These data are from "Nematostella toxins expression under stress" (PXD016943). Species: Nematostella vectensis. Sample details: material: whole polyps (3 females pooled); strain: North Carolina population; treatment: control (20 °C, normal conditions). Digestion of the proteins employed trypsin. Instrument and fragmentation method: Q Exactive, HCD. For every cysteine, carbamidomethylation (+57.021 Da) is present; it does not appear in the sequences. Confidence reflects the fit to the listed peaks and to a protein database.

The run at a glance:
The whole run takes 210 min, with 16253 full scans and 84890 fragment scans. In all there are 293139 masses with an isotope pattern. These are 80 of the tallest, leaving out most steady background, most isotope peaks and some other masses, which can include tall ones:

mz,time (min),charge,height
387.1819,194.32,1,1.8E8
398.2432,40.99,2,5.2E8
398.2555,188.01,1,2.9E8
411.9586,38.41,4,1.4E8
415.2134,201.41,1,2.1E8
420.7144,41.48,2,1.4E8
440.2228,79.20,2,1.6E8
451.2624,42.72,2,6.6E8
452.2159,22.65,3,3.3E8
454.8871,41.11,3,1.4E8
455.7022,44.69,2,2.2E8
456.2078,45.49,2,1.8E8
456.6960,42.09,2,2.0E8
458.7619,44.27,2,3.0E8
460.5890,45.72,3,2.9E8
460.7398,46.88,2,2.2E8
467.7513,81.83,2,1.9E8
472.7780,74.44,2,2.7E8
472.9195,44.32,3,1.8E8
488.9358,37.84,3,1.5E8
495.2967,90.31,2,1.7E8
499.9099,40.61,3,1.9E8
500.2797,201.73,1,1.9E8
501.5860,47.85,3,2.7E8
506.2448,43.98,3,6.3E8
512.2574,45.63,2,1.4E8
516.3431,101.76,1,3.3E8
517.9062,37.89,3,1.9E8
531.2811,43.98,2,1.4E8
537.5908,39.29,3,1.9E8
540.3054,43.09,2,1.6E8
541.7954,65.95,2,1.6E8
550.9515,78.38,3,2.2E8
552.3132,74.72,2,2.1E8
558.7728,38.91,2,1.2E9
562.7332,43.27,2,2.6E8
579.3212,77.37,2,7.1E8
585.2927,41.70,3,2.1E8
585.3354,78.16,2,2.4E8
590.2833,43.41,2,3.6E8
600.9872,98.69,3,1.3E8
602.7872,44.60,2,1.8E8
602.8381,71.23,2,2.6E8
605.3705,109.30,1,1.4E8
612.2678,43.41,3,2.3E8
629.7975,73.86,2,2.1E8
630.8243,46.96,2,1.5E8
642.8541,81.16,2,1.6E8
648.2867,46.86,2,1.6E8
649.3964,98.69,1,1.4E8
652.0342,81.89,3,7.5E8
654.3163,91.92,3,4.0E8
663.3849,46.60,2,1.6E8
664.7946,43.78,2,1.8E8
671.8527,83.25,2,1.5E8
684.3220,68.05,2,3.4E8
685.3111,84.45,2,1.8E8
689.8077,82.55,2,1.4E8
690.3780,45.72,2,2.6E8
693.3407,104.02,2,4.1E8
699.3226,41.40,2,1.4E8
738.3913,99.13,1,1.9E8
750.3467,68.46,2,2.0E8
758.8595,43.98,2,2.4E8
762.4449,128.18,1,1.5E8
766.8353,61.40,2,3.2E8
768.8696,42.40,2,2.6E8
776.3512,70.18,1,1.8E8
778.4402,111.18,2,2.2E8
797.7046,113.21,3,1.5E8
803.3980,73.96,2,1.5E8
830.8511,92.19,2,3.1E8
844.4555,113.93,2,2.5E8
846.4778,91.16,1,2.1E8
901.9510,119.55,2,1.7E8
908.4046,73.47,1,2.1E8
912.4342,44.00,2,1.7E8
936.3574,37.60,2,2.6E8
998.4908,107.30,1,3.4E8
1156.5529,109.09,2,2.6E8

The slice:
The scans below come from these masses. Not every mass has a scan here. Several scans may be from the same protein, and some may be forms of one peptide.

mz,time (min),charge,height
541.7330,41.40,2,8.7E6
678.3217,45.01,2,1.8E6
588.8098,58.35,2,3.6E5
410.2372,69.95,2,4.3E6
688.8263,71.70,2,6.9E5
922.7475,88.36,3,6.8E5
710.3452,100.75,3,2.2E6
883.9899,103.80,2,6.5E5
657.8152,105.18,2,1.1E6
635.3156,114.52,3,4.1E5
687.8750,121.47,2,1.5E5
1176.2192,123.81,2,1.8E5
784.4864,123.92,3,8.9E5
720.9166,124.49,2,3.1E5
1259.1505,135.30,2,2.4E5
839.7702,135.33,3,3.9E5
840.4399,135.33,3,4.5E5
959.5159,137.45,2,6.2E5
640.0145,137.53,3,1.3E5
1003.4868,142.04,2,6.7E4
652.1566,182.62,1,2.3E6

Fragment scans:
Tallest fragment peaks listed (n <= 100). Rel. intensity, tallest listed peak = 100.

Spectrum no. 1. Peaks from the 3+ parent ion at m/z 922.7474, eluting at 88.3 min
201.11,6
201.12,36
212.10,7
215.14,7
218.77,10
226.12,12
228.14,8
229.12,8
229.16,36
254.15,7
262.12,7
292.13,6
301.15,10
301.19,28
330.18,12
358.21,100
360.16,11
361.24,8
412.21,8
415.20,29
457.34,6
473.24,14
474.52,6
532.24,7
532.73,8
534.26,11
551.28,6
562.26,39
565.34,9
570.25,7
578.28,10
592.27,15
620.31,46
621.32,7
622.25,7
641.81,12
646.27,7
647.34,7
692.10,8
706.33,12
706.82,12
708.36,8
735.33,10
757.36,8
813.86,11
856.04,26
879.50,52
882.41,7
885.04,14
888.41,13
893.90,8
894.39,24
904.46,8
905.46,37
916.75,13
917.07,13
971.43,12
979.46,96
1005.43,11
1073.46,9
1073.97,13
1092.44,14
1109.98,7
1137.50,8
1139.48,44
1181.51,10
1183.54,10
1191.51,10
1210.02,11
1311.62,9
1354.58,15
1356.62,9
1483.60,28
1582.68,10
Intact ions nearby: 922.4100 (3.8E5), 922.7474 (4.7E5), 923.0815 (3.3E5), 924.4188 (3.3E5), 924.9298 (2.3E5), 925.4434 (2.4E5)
Proposed peptide: ISFGSGAHMGTHVESQCPFDFDGPGK as its M+1 isotope
Confidence: high, 99%
Protein: Peptidase metallopeptidase domain-containing protein (NEMVEDRAFT_v1g88668, A7RPC7)
Marked peaks: b2 = 201.12, int GPG = 212.10, int VE = 229.12, int SFG = 292.13, y3 = 301.19, b3-18 = 330.18, y4 = 358.21, int PFD = 360.16, y5 = 473.24, y10(2+) = 570.25, b12(2+) = 592.27, b7 = 620.31, int PFDFD = 622.25, b13(2+) = 641.81, b14(2+) = 706.33, y7 = 735.33, b8 = 757.36, b16(2+) = 813.86, y8 = 882.41, b9 = 888.41, b17(2+) = 893.90, p-17(3+) = 916.75, y9 = 979.46, b20(2+) = 1073.46, b20(2+) isotope = 1073.97, y21(2+) = 1137.50, y10 = 1139.48, b12 = 1183.54, y12 = 1354.58, y13 = 1483.60, y14 = 1582.68

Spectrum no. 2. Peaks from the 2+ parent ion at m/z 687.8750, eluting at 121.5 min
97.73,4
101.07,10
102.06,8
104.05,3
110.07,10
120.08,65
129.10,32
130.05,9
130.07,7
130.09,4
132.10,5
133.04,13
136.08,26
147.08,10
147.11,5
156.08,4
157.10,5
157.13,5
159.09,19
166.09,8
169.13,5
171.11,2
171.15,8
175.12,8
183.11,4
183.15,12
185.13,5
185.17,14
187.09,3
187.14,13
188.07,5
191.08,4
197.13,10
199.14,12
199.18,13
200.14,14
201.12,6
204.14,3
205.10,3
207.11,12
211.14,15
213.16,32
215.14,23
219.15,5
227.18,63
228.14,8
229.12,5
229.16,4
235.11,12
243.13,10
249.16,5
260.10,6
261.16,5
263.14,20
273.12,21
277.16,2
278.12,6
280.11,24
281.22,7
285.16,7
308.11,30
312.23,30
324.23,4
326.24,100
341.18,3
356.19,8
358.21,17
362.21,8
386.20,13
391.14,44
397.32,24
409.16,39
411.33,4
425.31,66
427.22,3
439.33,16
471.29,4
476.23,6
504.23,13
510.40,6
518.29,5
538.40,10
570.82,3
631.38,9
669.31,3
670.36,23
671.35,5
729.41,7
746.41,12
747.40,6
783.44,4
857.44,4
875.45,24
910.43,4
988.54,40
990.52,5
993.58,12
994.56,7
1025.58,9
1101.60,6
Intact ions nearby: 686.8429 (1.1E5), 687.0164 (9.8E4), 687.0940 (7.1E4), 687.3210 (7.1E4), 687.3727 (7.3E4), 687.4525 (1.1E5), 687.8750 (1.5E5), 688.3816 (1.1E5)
Proposed peptide: no reliable match

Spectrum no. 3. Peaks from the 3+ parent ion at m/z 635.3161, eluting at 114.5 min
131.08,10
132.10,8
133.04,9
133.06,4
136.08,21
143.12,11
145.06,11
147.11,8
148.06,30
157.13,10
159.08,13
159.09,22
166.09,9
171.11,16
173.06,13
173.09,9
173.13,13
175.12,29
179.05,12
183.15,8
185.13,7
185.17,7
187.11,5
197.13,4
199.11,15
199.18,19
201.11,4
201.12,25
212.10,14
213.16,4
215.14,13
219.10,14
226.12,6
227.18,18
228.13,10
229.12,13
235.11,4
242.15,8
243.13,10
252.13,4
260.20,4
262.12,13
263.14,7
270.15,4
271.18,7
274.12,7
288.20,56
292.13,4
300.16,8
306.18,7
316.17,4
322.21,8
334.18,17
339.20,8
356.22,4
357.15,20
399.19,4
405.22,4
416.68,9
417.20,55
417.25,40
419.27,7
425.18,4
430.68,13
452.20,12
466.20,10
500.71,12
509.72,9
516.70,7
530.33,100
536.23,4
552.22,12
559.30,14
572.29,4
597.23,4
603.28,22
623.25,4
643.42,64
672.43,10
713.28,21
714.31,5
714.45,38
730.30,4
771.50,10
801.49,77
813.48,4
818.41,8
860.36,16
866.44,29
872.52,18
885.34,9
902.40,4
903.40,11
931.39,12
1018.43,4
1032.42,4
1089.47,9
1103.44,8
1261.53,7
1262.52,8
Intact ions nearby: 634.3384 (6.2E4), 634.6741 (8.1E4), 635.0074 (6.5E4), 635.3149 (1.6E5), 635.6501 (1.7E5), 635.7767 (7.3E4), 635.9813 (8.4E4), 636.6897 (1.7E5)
Proposed peptide: unidentified

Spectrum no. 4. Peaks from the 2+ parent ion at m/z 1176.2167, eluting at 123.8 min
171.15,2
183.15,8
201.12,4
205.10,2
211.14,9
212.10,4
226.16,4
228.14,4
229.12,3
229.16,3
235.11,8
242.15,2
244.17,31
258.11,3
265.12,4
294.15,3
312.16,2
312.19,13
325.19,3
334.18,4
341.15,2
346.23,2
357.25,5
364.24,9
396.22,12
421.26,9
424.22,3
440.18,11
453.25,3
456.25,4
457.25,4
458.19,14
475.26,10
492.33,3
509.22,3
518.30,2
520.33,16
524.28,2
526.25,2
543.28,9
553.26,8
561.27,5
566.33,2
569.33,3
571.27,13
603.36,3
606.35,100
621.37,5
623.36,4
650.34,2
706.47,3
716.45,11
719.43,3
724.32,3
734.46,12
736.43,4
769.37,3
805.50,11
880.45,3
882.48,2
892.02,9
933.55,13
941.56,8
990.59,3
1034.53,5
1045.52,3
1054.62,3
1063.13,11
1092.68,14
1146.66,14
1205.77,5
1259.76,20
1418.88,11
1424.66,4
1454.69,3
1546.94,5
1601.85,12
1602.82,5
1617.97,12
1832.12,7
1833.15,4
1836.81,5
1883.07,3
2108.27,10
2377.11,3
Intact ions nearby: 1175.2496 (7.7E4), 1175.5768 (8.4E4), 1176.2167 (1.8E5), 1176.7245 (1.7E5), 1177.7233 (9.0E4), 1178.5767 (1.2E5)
Proposed peptide: LLHGVTIAQGGVLPNIQAVLLPK
Confidence: high, 99%
Protein: Histone H2A (NEMVEDRAFT_v1g6652, A7T1L1)
Marked peaks: int LP-28 = 183.15, int VT = 201.12, int LP = 211.14, int PN = 212.10, y2-18 = 226.16, int NI = 228.14, int IQ = 242.15, y2 = 244.17, int HGV = 294.15, int LPN = 325.19, b3-18 = 346.23, y3 = 357.25, b3 = 364.24, b4 = 421.26, int PNIQ = 453.25, a5 = 492.33, b5 = 520.33, int PNIQA = 524.28, b6-18 = 603.36, b6 = 621.37, int PNIQAV = 623.36, b7-18 = 716.45, b7 = 734.46, b8 = 805.50, b18(2+) = 892.02, b9 = 933.55, b19(2+) = 941.56, b10 = 990.59, b21(2+) = 1054.62, y21(2+) = 1063.13, y10 = 1092.68, b12 = 1146.66, y11 = 1205.77, b13 = 1259.76, y14 = 1418.88, y15 = 1546.94, y16 = 1617.97, y18 = 1832.12, b21 = 2108.27

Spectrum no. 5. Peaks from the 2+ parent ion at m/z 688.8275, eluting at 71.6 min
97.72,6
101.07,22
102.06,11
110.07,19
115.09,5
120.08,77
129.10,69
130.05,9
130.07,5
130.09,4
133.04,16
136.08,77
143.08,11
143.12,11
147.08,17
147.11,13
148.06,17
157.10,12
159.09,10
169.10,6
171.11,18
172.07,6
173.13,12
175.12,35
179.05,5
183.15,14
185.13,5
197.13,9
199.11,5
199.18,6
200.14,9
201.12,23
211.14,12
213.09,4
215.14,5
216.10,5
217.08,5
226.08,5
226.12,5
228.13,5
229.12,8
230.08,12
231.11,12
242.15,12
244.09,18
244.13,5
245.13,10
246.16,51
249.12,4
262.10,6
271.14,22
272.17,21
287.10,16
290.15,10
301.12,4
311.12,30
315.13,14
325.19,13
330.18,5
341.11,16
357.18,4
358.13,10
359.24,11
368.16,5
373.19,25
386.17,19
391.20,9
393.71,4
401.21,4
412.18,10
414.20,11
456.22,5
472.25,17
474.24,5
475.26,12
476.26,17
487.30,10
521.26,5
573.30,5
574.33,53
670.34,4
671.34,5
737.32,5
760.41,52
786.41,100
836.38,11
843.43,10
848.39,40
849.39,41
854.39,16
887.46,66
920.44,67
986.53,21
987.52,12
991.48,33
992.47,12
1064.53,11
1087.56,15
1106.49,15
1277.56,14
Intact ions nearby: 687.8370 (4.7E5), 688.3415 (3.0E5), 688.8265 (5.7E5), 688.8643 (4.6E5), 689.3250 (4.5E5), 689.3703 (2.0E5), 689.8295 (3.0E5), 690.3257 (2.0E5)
Proposed peptide: VGNDACWSQIAR
Confidence: high, 99%
Protein: 2-hydroxyacyl-CoA lyase 2 (NEMVEDRAFT_v1g131401, A7STP8)
Marked peaks: immonium Q = 101.07, a2 = 129.10, immonium C(cam) = 133.04, b2 = 157.10, immonium W = 159.09, y1 = 175.12, y2 = 246.16, b3 = 271.14, int GND = 287.10, int NDA = 301.12, int GNDA = 358.13, y3 = 359.24, b4-18 = 368.16, b4 = 386.17, y4 = 487.30, y5 = 574.33, y6 = 760.41, y7 = 920.44, y8 = 991.48

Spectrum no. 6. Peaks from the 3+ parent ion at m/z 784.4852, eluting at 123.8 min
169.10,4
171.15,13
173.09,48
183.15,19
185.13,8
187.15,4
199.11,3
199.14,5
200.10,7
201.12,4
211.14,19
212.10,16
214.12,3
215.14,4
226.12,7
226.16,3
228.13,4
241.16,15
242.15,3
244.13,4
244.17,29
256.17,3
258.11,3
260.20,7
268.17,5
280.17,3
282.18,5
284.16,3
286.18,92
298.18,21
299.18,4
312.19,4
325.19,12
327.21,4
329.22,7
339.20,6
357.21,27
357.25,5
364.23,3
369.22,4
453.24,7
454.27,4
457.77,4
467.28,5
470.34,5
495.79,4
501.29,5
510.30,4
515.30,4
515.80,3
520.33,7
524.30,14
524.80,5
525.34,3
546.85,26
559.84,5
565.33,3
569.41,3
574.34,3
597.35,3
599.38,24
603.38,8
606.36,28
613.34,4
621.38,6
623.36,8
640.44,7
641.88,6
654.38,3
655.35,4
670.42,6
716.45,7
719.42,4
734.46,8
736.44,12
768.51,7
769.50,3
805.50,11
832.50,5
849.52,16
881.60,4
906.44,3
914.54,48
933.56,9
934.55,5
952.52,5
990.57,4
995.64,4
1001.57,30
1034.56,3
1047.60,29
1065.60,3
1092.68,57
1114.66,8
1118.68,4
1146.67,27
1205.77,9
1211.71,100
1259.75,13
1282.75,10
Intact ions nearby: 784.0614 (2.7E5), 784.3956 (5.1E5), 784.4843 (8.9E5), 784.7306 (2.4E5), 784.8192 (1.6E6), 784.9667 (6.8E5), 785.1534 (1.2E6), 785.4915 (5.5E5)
The same neutral mass as scan 4, at another charge and at about the same time. The peaks in common include that scan's b9, b10, b12, b13, y2, y3, y10 and y11.
Proposed peptide: LLHGVTIAQGGVLPNIQAVLLPK
Confidence: high, 99%
Protein: Histone H2A (NEMVEDRAFT_v1g6652, A7T1L1)
Marked peaks: int GGV = 214.12, y2-18 = 226.16, y2 = 244.17, int LPN = 325.19, int GGVL = 327.21, y3 = 357.25, b3 = 364.23, b9(2+) = 467.28, y4 = 470.34, b10(2+) = 495.79, b11-18(2+) = 515.30, b11-17(2+) = 515.80, b5 = 520.33, b11(2+) = 524.30, y10(2+) = 546.85, b12-17(2+) = 565.33, y5 = 569.41, y11(2+) = 603.38, b6 = 621.38, int PNIQAV = 623.36, y6 = 640.44, b7-18 = 716.45, b7 = 734.46, b8 = 805.50, y8 = 881.60, b9 = 933.56, b10 = 990.57, y9 = 995.64, b11 = 1047.60, y10 = 1092.68, a12 = 1118.68, b12 = 1146.67, y11 = 1205.77, b13 = 1259.75
Probable co-eluting peptide: TALAPLSPFAPLEIK/2 at m/z 784.47, with b2 = 173.09, y2 = 260.20, b3 = 286.18, b4 = 357.21, b5 = 454.27, y5 = 599.38, b7 = 654.38, y6 = 670.42, y8 = 914.54, y9 = 1001.57, y10 = 1114.66, y11 = 1211.71, y12 = 1282.75

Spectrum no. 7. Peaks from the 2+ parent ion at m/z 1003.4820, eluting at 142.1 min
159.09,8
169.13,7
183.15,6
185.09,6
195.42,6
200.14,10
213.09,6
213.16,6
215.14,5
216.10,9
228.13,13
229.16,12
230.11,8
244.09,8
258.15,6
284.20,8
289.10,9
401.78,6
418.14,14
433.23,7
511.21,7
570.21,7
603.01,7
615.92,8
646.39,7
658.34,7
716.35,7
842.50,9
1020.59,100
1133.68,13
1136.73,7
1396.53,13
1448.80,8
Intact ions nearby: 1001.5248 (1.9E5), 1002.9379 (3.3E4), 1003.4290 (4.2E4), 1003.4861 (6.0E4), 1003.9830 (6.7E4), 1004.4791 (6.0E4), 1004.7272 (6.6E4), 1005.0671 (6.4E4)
Proposed peptide: unidentified

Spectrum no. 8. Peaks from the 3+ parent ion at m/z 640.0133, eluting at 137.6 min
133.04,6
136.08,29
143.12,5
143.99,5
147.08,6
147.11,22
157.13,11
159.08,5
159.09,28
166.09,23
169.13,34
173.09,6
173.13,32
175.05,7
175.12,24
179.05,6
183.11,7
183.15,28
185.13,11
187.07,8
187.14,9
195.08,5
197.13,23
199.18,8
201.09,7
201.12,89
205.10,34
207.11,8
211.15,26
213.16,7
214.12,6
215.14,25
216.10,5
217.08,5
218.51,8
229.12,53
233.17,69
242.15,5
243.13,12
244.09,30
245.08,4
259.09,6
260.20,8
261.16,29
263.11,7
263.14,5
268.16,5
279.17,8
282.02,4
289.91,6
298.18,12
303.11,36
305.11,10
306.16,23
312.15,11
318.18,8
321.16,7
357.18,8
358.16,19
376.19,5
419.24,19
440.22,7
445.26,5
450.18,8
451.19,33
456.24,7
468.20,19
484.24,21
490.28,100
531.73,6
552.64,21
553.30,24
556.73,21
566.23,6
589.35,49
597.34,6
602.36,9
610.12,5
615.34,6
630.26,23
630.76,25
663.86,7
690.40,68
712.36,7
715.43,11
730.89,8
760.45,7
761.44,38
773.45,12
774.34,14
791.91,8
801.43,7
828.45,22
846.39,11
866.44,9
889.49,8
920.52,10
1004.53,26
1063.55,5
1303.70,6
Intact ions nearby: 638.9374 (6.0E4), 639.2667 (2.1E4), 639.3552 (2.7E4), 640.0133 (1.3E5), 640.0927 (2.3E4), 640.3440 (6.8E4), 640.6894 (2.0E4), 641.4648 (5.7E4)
Proposed peptide: FGLPLSGELDQATVALMR
Confidence: high, 99%
Protein: Peptidase metallopeptidase domain-containing protein (NEMVEDRAFT_v1g88668, A7RPC7)
Marked peaks: y1 = 175.12, b2 = 205.10, int GLP = 268.16, int PLS = 298.18, y2 = 306.16, b3 = 318.18, int LDQ = 357.18, int ELD = 358.16, y3 = 419.24, y8(2+) = 445.26, int PLSGE = 484.24, y4 = 490.28, y5 = 589.35, b6-18 = 597.34, y6 = 690.40, y7 = 761.44, y15-18(2+) = 791.91, y8 = 889.49, y9 = 1004.53

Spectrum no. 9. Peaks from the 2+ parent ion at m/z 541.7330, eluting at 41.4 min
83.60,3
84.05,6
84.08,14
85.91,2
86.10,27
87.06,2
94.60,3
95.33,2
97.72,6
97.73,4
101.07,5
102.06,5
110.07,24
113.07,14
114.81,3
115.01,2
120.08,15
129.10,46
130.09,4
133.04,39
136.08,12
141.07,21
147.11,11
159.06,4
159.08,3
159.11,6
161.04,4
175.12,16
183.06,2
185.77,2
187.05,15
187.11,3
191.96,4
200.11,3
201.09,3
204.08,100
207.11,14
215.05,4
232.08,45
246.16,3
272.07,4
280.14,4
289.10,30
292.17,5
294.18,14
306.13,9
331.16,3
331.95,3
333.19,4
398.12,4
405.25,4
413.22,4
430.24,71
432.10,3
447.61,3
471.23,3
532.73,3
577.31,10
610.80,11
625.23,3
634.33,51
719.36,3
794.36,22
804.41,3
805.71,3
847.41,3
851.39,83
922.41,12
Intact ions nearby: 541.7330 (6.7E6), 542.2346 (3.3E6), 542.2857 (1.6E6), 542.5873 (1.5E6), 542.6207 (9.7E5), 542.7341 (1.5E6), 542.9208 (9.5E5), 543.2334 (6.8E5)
Proposed peptide: CAGCGFPSAR
Confidence: high, 99%
Protein: Ribosomal protein L37 (NEMVEDRAFT_v1g244518, A7SDI8)
Marked peaks: immonium F = 120.08, a1 = 133.04, int SA-18 = 141.07, int SA = 159.08, y1 = 175.12, a2 = 204.08, b2 = 232.08, y2 = 246.16, b3 = 289.10, y3 = 333.19, y4-17 = 413.22, y4 = 430.24, p-18(2+) = 532.73, y5 = 577.31, y6 = 634.33, y7 = 794.36, y8 = 851.39

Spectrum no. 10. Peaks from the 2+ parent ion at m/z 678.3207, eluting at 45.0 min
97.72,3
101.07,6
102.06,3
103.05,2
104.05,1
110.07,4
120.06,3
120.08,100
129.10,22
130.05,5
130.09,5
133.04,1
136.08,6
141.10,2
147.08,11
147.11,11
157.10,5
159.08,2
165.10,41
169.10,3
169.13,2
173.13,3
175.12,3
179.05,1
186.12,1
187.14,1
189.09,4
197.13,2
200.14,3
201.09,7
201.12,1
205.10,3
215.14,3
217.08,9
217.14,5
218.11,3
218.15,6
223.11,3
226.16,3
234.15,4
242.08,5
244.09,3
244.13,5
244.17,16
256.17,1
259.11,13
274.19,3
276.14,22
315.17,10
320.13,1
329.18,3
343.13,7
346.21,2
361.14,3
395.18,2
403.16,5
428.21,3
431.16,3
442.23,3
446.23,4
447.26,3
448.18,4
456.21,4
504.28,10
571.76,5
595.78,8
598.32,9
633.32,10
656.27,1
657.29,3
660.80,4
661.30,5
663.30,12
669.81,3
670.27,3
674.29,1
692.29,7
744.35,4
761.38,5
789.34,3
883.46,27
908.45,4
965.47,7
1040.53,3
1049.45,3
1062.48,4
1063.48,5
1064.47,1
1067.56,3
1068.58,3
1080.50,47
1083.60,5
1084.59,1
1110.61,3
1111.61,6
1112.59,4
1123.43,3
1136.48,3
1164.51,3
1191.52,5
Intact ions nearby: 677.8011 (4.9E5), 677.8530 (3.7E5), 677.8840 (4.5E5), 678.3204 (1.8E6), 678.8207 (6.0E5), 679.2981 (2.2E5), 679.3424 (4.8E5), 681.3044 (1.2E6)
Proposed peptide: FQN[+0.9840]GFQEGTQAK
Confidence: high, 99%
Protein: Ribosomal protein L37 (NEMVEDRAFT_v1g244518, A7SDI8)
Marked peaks: immonium Q = 101.07, immonium E = 102.06, immonium F = 120.08, y1-18 = 129.10, y1-17 = 130.09, y1 = 147.11, int GT = 159.08, y2-18 = 200.14, y2-17 = 201.12, y2 = 218.15, int QN[+0.9840] = 244.09, b2-17 = 259.11, b2 = 276.14, int N[+0.9840]GF = 320.13, y3-17 = 329.18, y3 = 346.21, b4-17 = 431.16, y4 = 447.26, b4 = 448.18, y5 = 504.28, y11-18(2+) = 595.78, y6 = 633.32, y7-17 = 744.35, y7 = 761.38, y8 = 908.45, y9 = 965.47, y10-18 = 1062.48, y10-18 isotope = 1063.48, y10 = 1080.50

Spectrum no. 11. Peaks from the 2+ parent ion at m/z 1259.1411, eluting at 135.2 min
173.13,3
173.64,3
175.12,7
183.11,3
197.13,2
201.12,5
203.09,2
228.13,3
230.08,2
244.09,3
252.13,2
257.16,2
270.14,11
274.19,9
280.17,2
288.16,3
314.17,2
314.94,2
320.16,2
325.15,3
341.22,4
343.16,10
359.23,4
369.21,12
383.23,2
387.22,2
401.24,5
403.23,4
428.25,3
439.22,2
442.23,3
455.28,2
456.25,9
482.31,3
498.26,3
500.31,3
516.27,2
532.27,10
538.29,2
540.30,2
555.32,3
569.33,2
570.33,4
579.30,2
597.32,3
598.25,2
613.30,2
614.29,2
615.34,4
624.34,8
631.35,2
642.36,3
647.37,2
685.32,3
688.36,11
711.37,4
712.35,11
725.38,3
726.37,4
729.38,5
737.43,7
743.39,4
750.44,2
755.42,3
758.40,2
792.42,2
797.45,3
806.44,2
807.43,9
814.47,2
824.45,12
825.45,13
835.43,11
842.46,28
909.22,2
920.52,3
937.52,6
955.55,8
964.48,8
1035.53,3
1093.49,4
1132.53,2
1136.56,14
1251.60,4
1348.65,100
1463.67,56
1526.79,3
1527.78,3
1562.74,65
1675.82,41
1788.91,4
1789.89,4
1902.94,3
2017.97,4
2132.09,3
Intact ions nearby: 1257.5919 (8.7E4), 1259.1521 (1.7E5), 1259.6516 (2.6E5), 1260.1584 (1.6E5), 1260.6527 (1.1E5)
Proposed peptide: VTSVLDNLIVDPDTAEFGVEEVR
Confidence: fairly high, 90%
Protein: DZF domain-containing protein (NEMVEDRAFT_v1g123730, A7SMG3)
Marked peaks: a2 = 173.13, y1 = 175.12, b2-18 = 183.11, b2 = 201.12, int NL = 228.13, int DN = 230.08, y2-17 = 257.16, b3-18 = 270.14, y2 = 274.19, b3 = 288.16, int NLI = 341.22, int LDN = 343.16, a4 = 359.23, b4-18 = 369.21, b4 = 387.22, int TSVL = 401.24, y3 = 403.23, int VLDN = 442.23, int LDNL = 456.25, b5 = 500.31, y4 = 532.27, b6-18 = 597.32, b6 = 615.34, y6 = 688.36, b7-18 = 711.37, b7-17 = 712.35, b7 = 729.38, a8 = 814.47, b8-18 = 824.45, y7 = 835.43, b8 = 842.46, b9 = 955.55, y8 = 964.48, y10 = 1136.56, y11 = 1251.60, y12 = 1348.65, y13 = 1463.67, y14 = 1562.74, y15 = 1675.82, y16 = 1788.91, y17 = 1902.94, y18 = 2017.97

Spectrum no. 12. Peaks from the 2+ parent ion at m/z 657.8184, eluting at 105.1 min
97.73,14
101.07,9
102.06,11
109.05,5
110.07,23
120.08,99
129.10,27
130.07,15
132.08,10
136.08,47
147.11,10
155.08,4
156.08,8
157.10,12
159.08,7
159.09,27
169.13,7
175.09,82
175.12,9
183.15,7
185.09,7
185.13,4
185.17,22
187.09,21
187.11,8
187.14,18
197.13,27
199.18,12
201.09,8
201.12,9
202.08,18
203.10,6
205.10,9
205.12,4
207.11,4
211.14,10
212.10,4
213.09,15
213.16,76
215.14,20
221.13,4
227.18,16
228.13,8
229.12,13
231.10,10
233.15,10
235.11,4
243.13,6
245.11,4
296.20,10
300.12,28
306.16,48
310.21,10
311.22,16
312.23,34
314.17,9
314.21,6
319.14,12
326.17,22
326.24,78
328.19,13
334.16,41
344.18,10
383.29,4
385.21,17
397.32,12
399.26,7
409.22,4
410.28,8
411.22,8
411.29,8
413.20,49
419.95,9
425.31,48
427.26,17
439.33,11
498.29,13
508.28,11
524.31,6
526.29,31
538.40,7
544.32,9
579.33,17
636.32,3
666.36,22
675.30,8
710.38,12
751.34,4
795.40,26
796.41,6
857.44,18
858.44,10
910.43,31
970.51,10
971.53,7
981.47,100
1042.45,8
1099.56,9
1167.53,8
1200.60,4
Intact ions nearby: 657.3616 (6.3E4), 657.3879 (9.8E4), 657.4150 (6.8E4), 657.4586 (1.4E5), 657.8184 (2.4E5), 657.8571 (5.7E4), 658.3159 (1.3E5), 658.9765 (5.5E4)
Proposed peptide: FWADESGLSFR
Confidence: fairly high, 90%
Protein: Peptidase metallopeptidase domain-containing protein (NEMVEDRAFT_v1g88668, A7RPC7)
Marked peaks: immonium E = 102.06, immonium F = 120.08, immonium W = 159.09, y1 = 175.12, a2 = 306.16, b2 = 334.16, y3 = 409.22, y5 = 579.33, y6 = 666.36, y7 = 795.40, y8 = 910.43, y9 = 981.47, y10 = 1167.53

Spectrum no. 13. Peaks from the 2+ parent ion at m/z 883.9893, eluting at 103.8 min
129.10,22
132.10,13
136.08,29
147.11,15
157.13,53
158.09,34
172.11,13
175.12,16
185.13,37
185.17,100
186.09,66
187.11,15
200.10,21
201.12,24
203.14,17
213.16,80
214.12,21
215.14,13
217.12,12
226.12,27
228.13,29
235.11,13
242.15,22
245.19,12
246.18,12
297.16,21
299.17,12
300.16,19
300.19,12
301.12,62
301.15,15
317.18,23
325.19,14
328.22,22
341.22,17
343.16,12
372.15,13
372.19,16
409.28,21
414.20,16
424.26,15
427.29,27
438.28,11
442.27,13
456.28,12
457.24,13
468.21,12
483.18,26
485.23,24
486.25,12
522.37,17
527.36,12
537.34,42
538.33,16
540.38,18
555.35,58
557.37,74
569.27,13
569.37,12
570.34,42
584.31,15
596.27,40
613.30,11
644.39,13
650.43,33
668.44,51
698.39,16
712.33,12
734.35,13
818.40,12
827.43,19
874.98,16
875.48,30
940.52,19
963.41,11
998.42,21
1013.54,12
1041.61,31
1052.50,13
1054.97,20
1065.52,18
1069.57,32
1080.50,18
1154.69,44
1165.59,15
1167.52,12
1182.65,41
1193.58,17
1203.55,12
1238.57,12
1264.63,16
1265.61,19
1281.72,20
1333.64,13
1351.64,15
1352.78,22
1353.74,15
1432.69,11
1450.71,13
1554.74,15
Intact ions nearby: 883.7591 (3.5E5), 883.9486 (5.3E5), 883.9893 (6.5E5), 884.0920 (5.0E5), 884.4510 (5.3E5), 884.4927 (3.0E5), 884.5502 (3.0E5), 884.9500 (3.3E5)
Proposed peptide: QAADNIINEQIPTLVK
Confidence: fairly high, 90%
Protein: Probable imidazolonepropionase (amdhd1, A7RX26)
Marked peaks: y1-18 = 129.10, y1 = 147.11, a2 = 172.11, b2 = 200.10, y2 = 246.18, b5-17 = 483.18, y5 = 557.37, b6-17 = 596.27, b6 = 613.30, p-18(2+) = 874.98, p-17(2+) = 875.48, y9 = 1041.61, b10-17 = 1080.50, y10 = 1154.69, b11-17 = 1193.58

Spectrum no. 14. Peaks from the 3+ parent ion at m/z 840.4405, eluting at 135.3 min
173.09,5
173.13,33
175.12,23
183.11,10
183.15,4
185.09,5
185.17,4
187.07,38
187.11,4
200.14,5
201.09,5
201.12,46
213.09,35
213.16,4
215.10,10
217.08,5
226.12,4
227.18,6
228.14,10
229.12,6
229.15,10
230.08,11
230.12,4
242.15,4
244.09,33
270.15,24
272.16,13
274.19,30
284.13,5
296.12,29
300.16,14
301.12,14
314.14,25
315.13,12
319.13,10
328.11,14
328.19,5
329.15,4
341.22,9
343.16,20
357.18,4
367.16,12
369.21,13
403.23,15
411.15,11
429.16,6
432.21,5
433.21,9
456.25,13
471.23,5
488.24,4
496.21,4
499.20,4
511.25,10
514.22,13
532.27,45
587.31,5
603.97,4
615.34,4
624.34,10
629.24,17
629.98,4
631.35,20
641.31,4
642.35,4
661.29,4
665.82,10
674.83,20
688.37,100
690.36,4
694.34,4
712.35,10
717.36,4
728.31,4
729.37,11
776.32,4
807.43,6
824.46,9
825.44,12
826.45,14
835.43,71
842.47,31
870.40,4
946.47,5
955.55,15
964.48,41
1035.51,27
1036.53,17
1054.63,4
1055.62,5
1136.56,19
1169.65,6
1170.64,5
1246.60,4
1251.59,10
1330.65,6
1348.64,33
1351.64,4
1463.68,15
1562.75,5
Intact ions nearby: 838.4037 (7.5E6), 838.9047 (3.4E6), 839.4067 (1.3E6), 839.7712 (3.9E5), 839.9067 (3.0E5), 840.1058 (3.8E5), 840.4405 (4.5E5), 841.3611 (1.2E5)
Proposed peptide: VTSVLDNLIVDPDTAEFGVEEVR as its M+2 isotope
Confidence: high, 99%
Protein: DZF domain-containing protein (NEMVEDRAFT_v1g123730, A7SMG3)
Marked peaks: int TA = 173.09, a2 = 173.13, y1 = 175.12, b2-18 = 183.11, int DP-28 = 185.09, int VL-28 = 185.17, int SV = 187.11, int NL-28 = 200.14, int AE = 201.09, b2 = 201.12, int DP = 213.09, int VL = 213.16, int VD = 215.10, int DT = 217.08, int LI = 227.18, int NL = 228.14, int LD = 229.12, int DN = 230.08, b3-18 = 270.15, y2 = 274.19, int PDT-18 = 296.12, int PDT = 314.14, int DPD = 328.11, int VLD = 328.19, int NLI = 341.22, int LDN = 343.16, b4-18 = 369.21, y3 = 403.23, int DPDT = 429.16, int EFGV = 433.21, int LDNL = 456.25, int PDTAE = 514.22, y4 = 532.27, b6 = 615.34, y5 = 631.35, int PDTAEF = 661.29, y12-18(2+) = 665.82, y12(2+) = 674.83, y6 = 688.37, b7-17 = 712.35, b7 = 729.37, b8-18 = 824.46, b8-17 = 825.44, b8-17 isotope = 826.45, y7 = 835.43, b8 = 842.47, y8-18 = 946.47, b9 = 955.55, y8 = 964.48, y9 = 1035.51, b10 = 1054.63, y10 = 1136.56, b11 = 1169.65, y11 = 1251.59, y12-18 = 1330.65, y12 = 1348.64, y13 = 1463.68, y14 = 1562.75

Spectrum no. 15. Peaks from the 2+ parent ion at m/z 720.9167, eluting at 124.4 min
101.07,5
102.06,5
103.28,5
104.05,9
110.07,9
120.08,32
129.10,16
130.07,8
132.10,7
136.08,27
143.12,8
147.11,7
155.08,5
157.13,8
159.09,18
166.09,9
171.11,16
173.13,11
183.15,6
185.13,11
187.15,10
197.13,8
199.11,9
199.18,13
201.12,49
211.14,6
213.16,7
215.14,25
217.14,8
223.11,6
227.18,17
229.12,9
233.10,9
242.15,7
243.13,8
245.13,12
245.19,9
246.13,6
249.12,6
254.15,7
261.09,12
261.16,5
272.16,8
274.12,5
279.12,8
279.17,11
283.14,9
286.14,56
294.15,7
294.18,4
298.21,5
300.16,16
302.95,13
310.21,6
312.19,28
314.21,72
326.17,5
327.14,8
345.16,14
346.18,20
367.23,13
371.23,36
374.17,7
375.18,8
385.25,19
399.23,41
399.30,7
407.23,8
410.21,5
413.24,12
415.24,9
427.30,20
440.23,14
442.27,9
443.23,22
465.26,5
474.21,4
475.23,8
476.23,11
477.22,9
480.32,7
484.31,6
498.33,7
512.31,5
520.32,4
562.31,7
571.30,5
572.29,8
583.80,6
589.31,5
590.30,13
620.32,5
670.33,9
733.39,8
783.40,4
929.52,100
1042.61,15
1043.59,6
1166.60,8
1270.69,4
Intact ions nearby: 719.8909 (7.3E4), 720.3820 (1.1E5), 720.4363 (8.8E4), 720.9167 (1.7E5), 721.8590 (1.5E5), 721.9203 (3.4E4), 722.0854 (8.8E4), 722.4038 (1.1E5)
Proposed peptide: VADIIPVLCEALK
Confidence: high, 99%
Protein: 2-hydroxyacyl-CoA lyase 2 (NEMVEDRAFT_v1g131401, A7STP8)
Marked peaks: immonium E = 102.06, y1-18 = 129.10, a2 = 143.12, y1 = 147.11, b2 = 171.11, b3 = 286.14, int ADI = 300.16, int IPV = 310.21, y3-17 = 314.21, a4 = 371.23, b4 = 399.23, int ADII = 413.24, y4-18 = 442.27, y8(2+) = 465.26, int LCEA = 474.21, a5 = 484.31, b5 = 512.31, int PVLCEA = 670.33, y6 = 733.39, y8 = 929.52, y9 = 1042.61

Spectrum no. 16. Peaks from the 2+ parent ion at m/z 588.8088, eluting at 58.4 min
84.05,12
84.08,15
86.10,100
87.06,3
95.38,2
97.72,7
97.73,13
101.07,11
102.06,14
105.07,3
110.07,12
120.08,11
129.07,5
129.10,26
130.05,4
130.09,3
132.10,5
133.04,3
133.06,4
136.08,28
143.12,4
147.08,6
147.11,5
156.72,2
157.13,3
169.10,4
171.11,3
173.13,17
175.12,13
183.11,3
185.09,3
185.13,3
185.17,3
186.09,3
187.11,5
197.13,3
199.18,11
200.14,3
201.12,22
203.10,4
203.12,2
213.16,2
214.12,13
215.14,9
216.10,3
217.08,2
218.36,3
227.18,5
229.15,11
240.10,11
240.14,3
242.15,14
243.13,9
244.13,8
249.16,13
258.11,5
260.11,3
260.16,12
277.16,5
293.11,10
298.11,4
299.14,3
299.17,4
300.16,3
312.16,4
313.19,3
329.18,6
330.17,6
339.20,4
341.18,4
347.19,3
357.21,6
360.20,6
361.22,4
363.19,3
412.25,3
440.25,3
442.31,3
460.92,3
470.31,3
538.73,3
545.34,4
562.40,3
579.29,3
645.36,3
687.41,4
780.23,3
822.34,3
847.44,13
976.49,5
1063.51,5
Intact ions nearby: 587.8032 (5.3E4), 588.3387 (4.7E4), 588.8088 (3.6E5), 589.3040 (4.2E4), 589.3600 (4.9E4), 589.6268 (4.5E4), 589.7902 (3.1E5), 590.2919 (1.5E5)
Proposed peptide: LSECVNIVSR
Confidence: fairly high, 85%
Protein: 2-hydroxyacyl-CoA lyase 2 (NEMVEDRAFT_v1g131401, A7STP8)
Marked peaks: immonium E-18 = 84.05, immonium L/I = 86.10, immonium N = 87.06, immonium E = 102.06, immonium C(cam) = 133.04, a2 = 173.13, y1 = 175.12, b2-18 = 183.11, b2 = 201.12, b3-18 = 312.16, b3 = 330.17, y3 = 361.22, y6 = 687.41, y7 = 847.44, y8 = 976.49, y9 = 1063.51

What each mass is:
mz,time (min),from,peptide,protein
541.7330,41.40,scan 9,CAGCGFPSAR,Ribosomal protein L37 (A7SDI8)
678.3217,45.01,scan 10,FQN[+0.9840]GFQEGTQAK,Ribosomal protein L37 (A7SDI8)
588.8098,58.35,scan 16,LSECVNIVSR,2-hydroxyacyl-CoA lyase 2 (A7STP8)
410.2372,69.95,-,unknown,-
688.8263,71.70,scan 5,VGNDACWSQIAR,2-hydroxyacyl-CoA lyase 2 (A7STP8)
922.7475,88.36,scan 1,ISFGSGAHMGTHVESQCPFDFDGPGK as its M+1 isotope,Peptidase metallopeptidase domain-containing protein (A7RPC7)
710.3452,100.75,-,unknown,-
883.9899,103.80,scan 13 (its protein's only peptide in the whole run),QAADNIINEQIPTLVK,amdhd1 (rests on one peptide)
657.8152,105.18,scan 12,FWADESGLSFR,Peptidase metallopeptidase domain-containing protein (A7RPC7)
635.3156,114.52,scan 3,unknown,-
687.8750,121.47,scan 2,unknown,-
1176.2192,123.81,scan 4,LLHGVTIAQGGVLPNIQAVLLPK,Histone H2A (A7T1L1)
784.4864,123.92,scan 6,LLHGVTIAQGGVLPNIQAVLLPK,Histone H2A (A7T1L1)
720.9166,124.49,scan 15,VADIIPVLCEALK,2-hydroxyacyl-CoA lyase 2 (A7STP8)
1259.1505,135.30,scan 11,VTSVLDNLIVDPDTAEFGVEEVR,DZF domain-containing protein (A7SMG3)
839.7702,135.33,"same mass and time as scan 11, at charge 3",VTSVLDNLIVDPDTAEFGVEEVR,DZF domain-containing protein (A7SMG3)
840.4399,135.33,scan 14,VTSVLDNLIVDPDTAEFGVEEVR as its M+2 isotope,DZF domain-containing protein (A7SMG3)
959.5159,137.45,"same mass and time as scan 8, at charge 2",FGLPLSGELDQATVALMR,Peptidase metallopeptidase domain-containing protein (A7RPC7)
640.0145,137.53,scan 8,FGLPLSGELDQATVALMR,Peptidase metallopeptidase domain-containing protein (A7RPC7)
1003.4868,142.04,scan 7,unknown,-
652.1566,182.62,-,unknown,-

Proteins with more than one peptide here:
- Scans 1, 8 and 12: 3 peptides of Peptidase metallopeptidase domain-containing protein (NEMVEDRAFT_v1g88668, A7RPC7). These scans cover residues 8-25, 80-90 and 102-127 of its 210 residues.
- Scans 5, 15 and 16: 3 peptides of 2-hydroxyacyl-CoA lyase 2 (NEMVEDRAFT_v1g131401, A7STP8). These scans cover residues 137-149, 228-237 and 500-511 of its 587 residues.
- Scans 9 and 10: 2 peptides of Ribosomal protein L37 (NEMVEDRAFT_v1g244518, A7SDI8). These scans cover residues 34-43 and 74-85 of its 100 residues.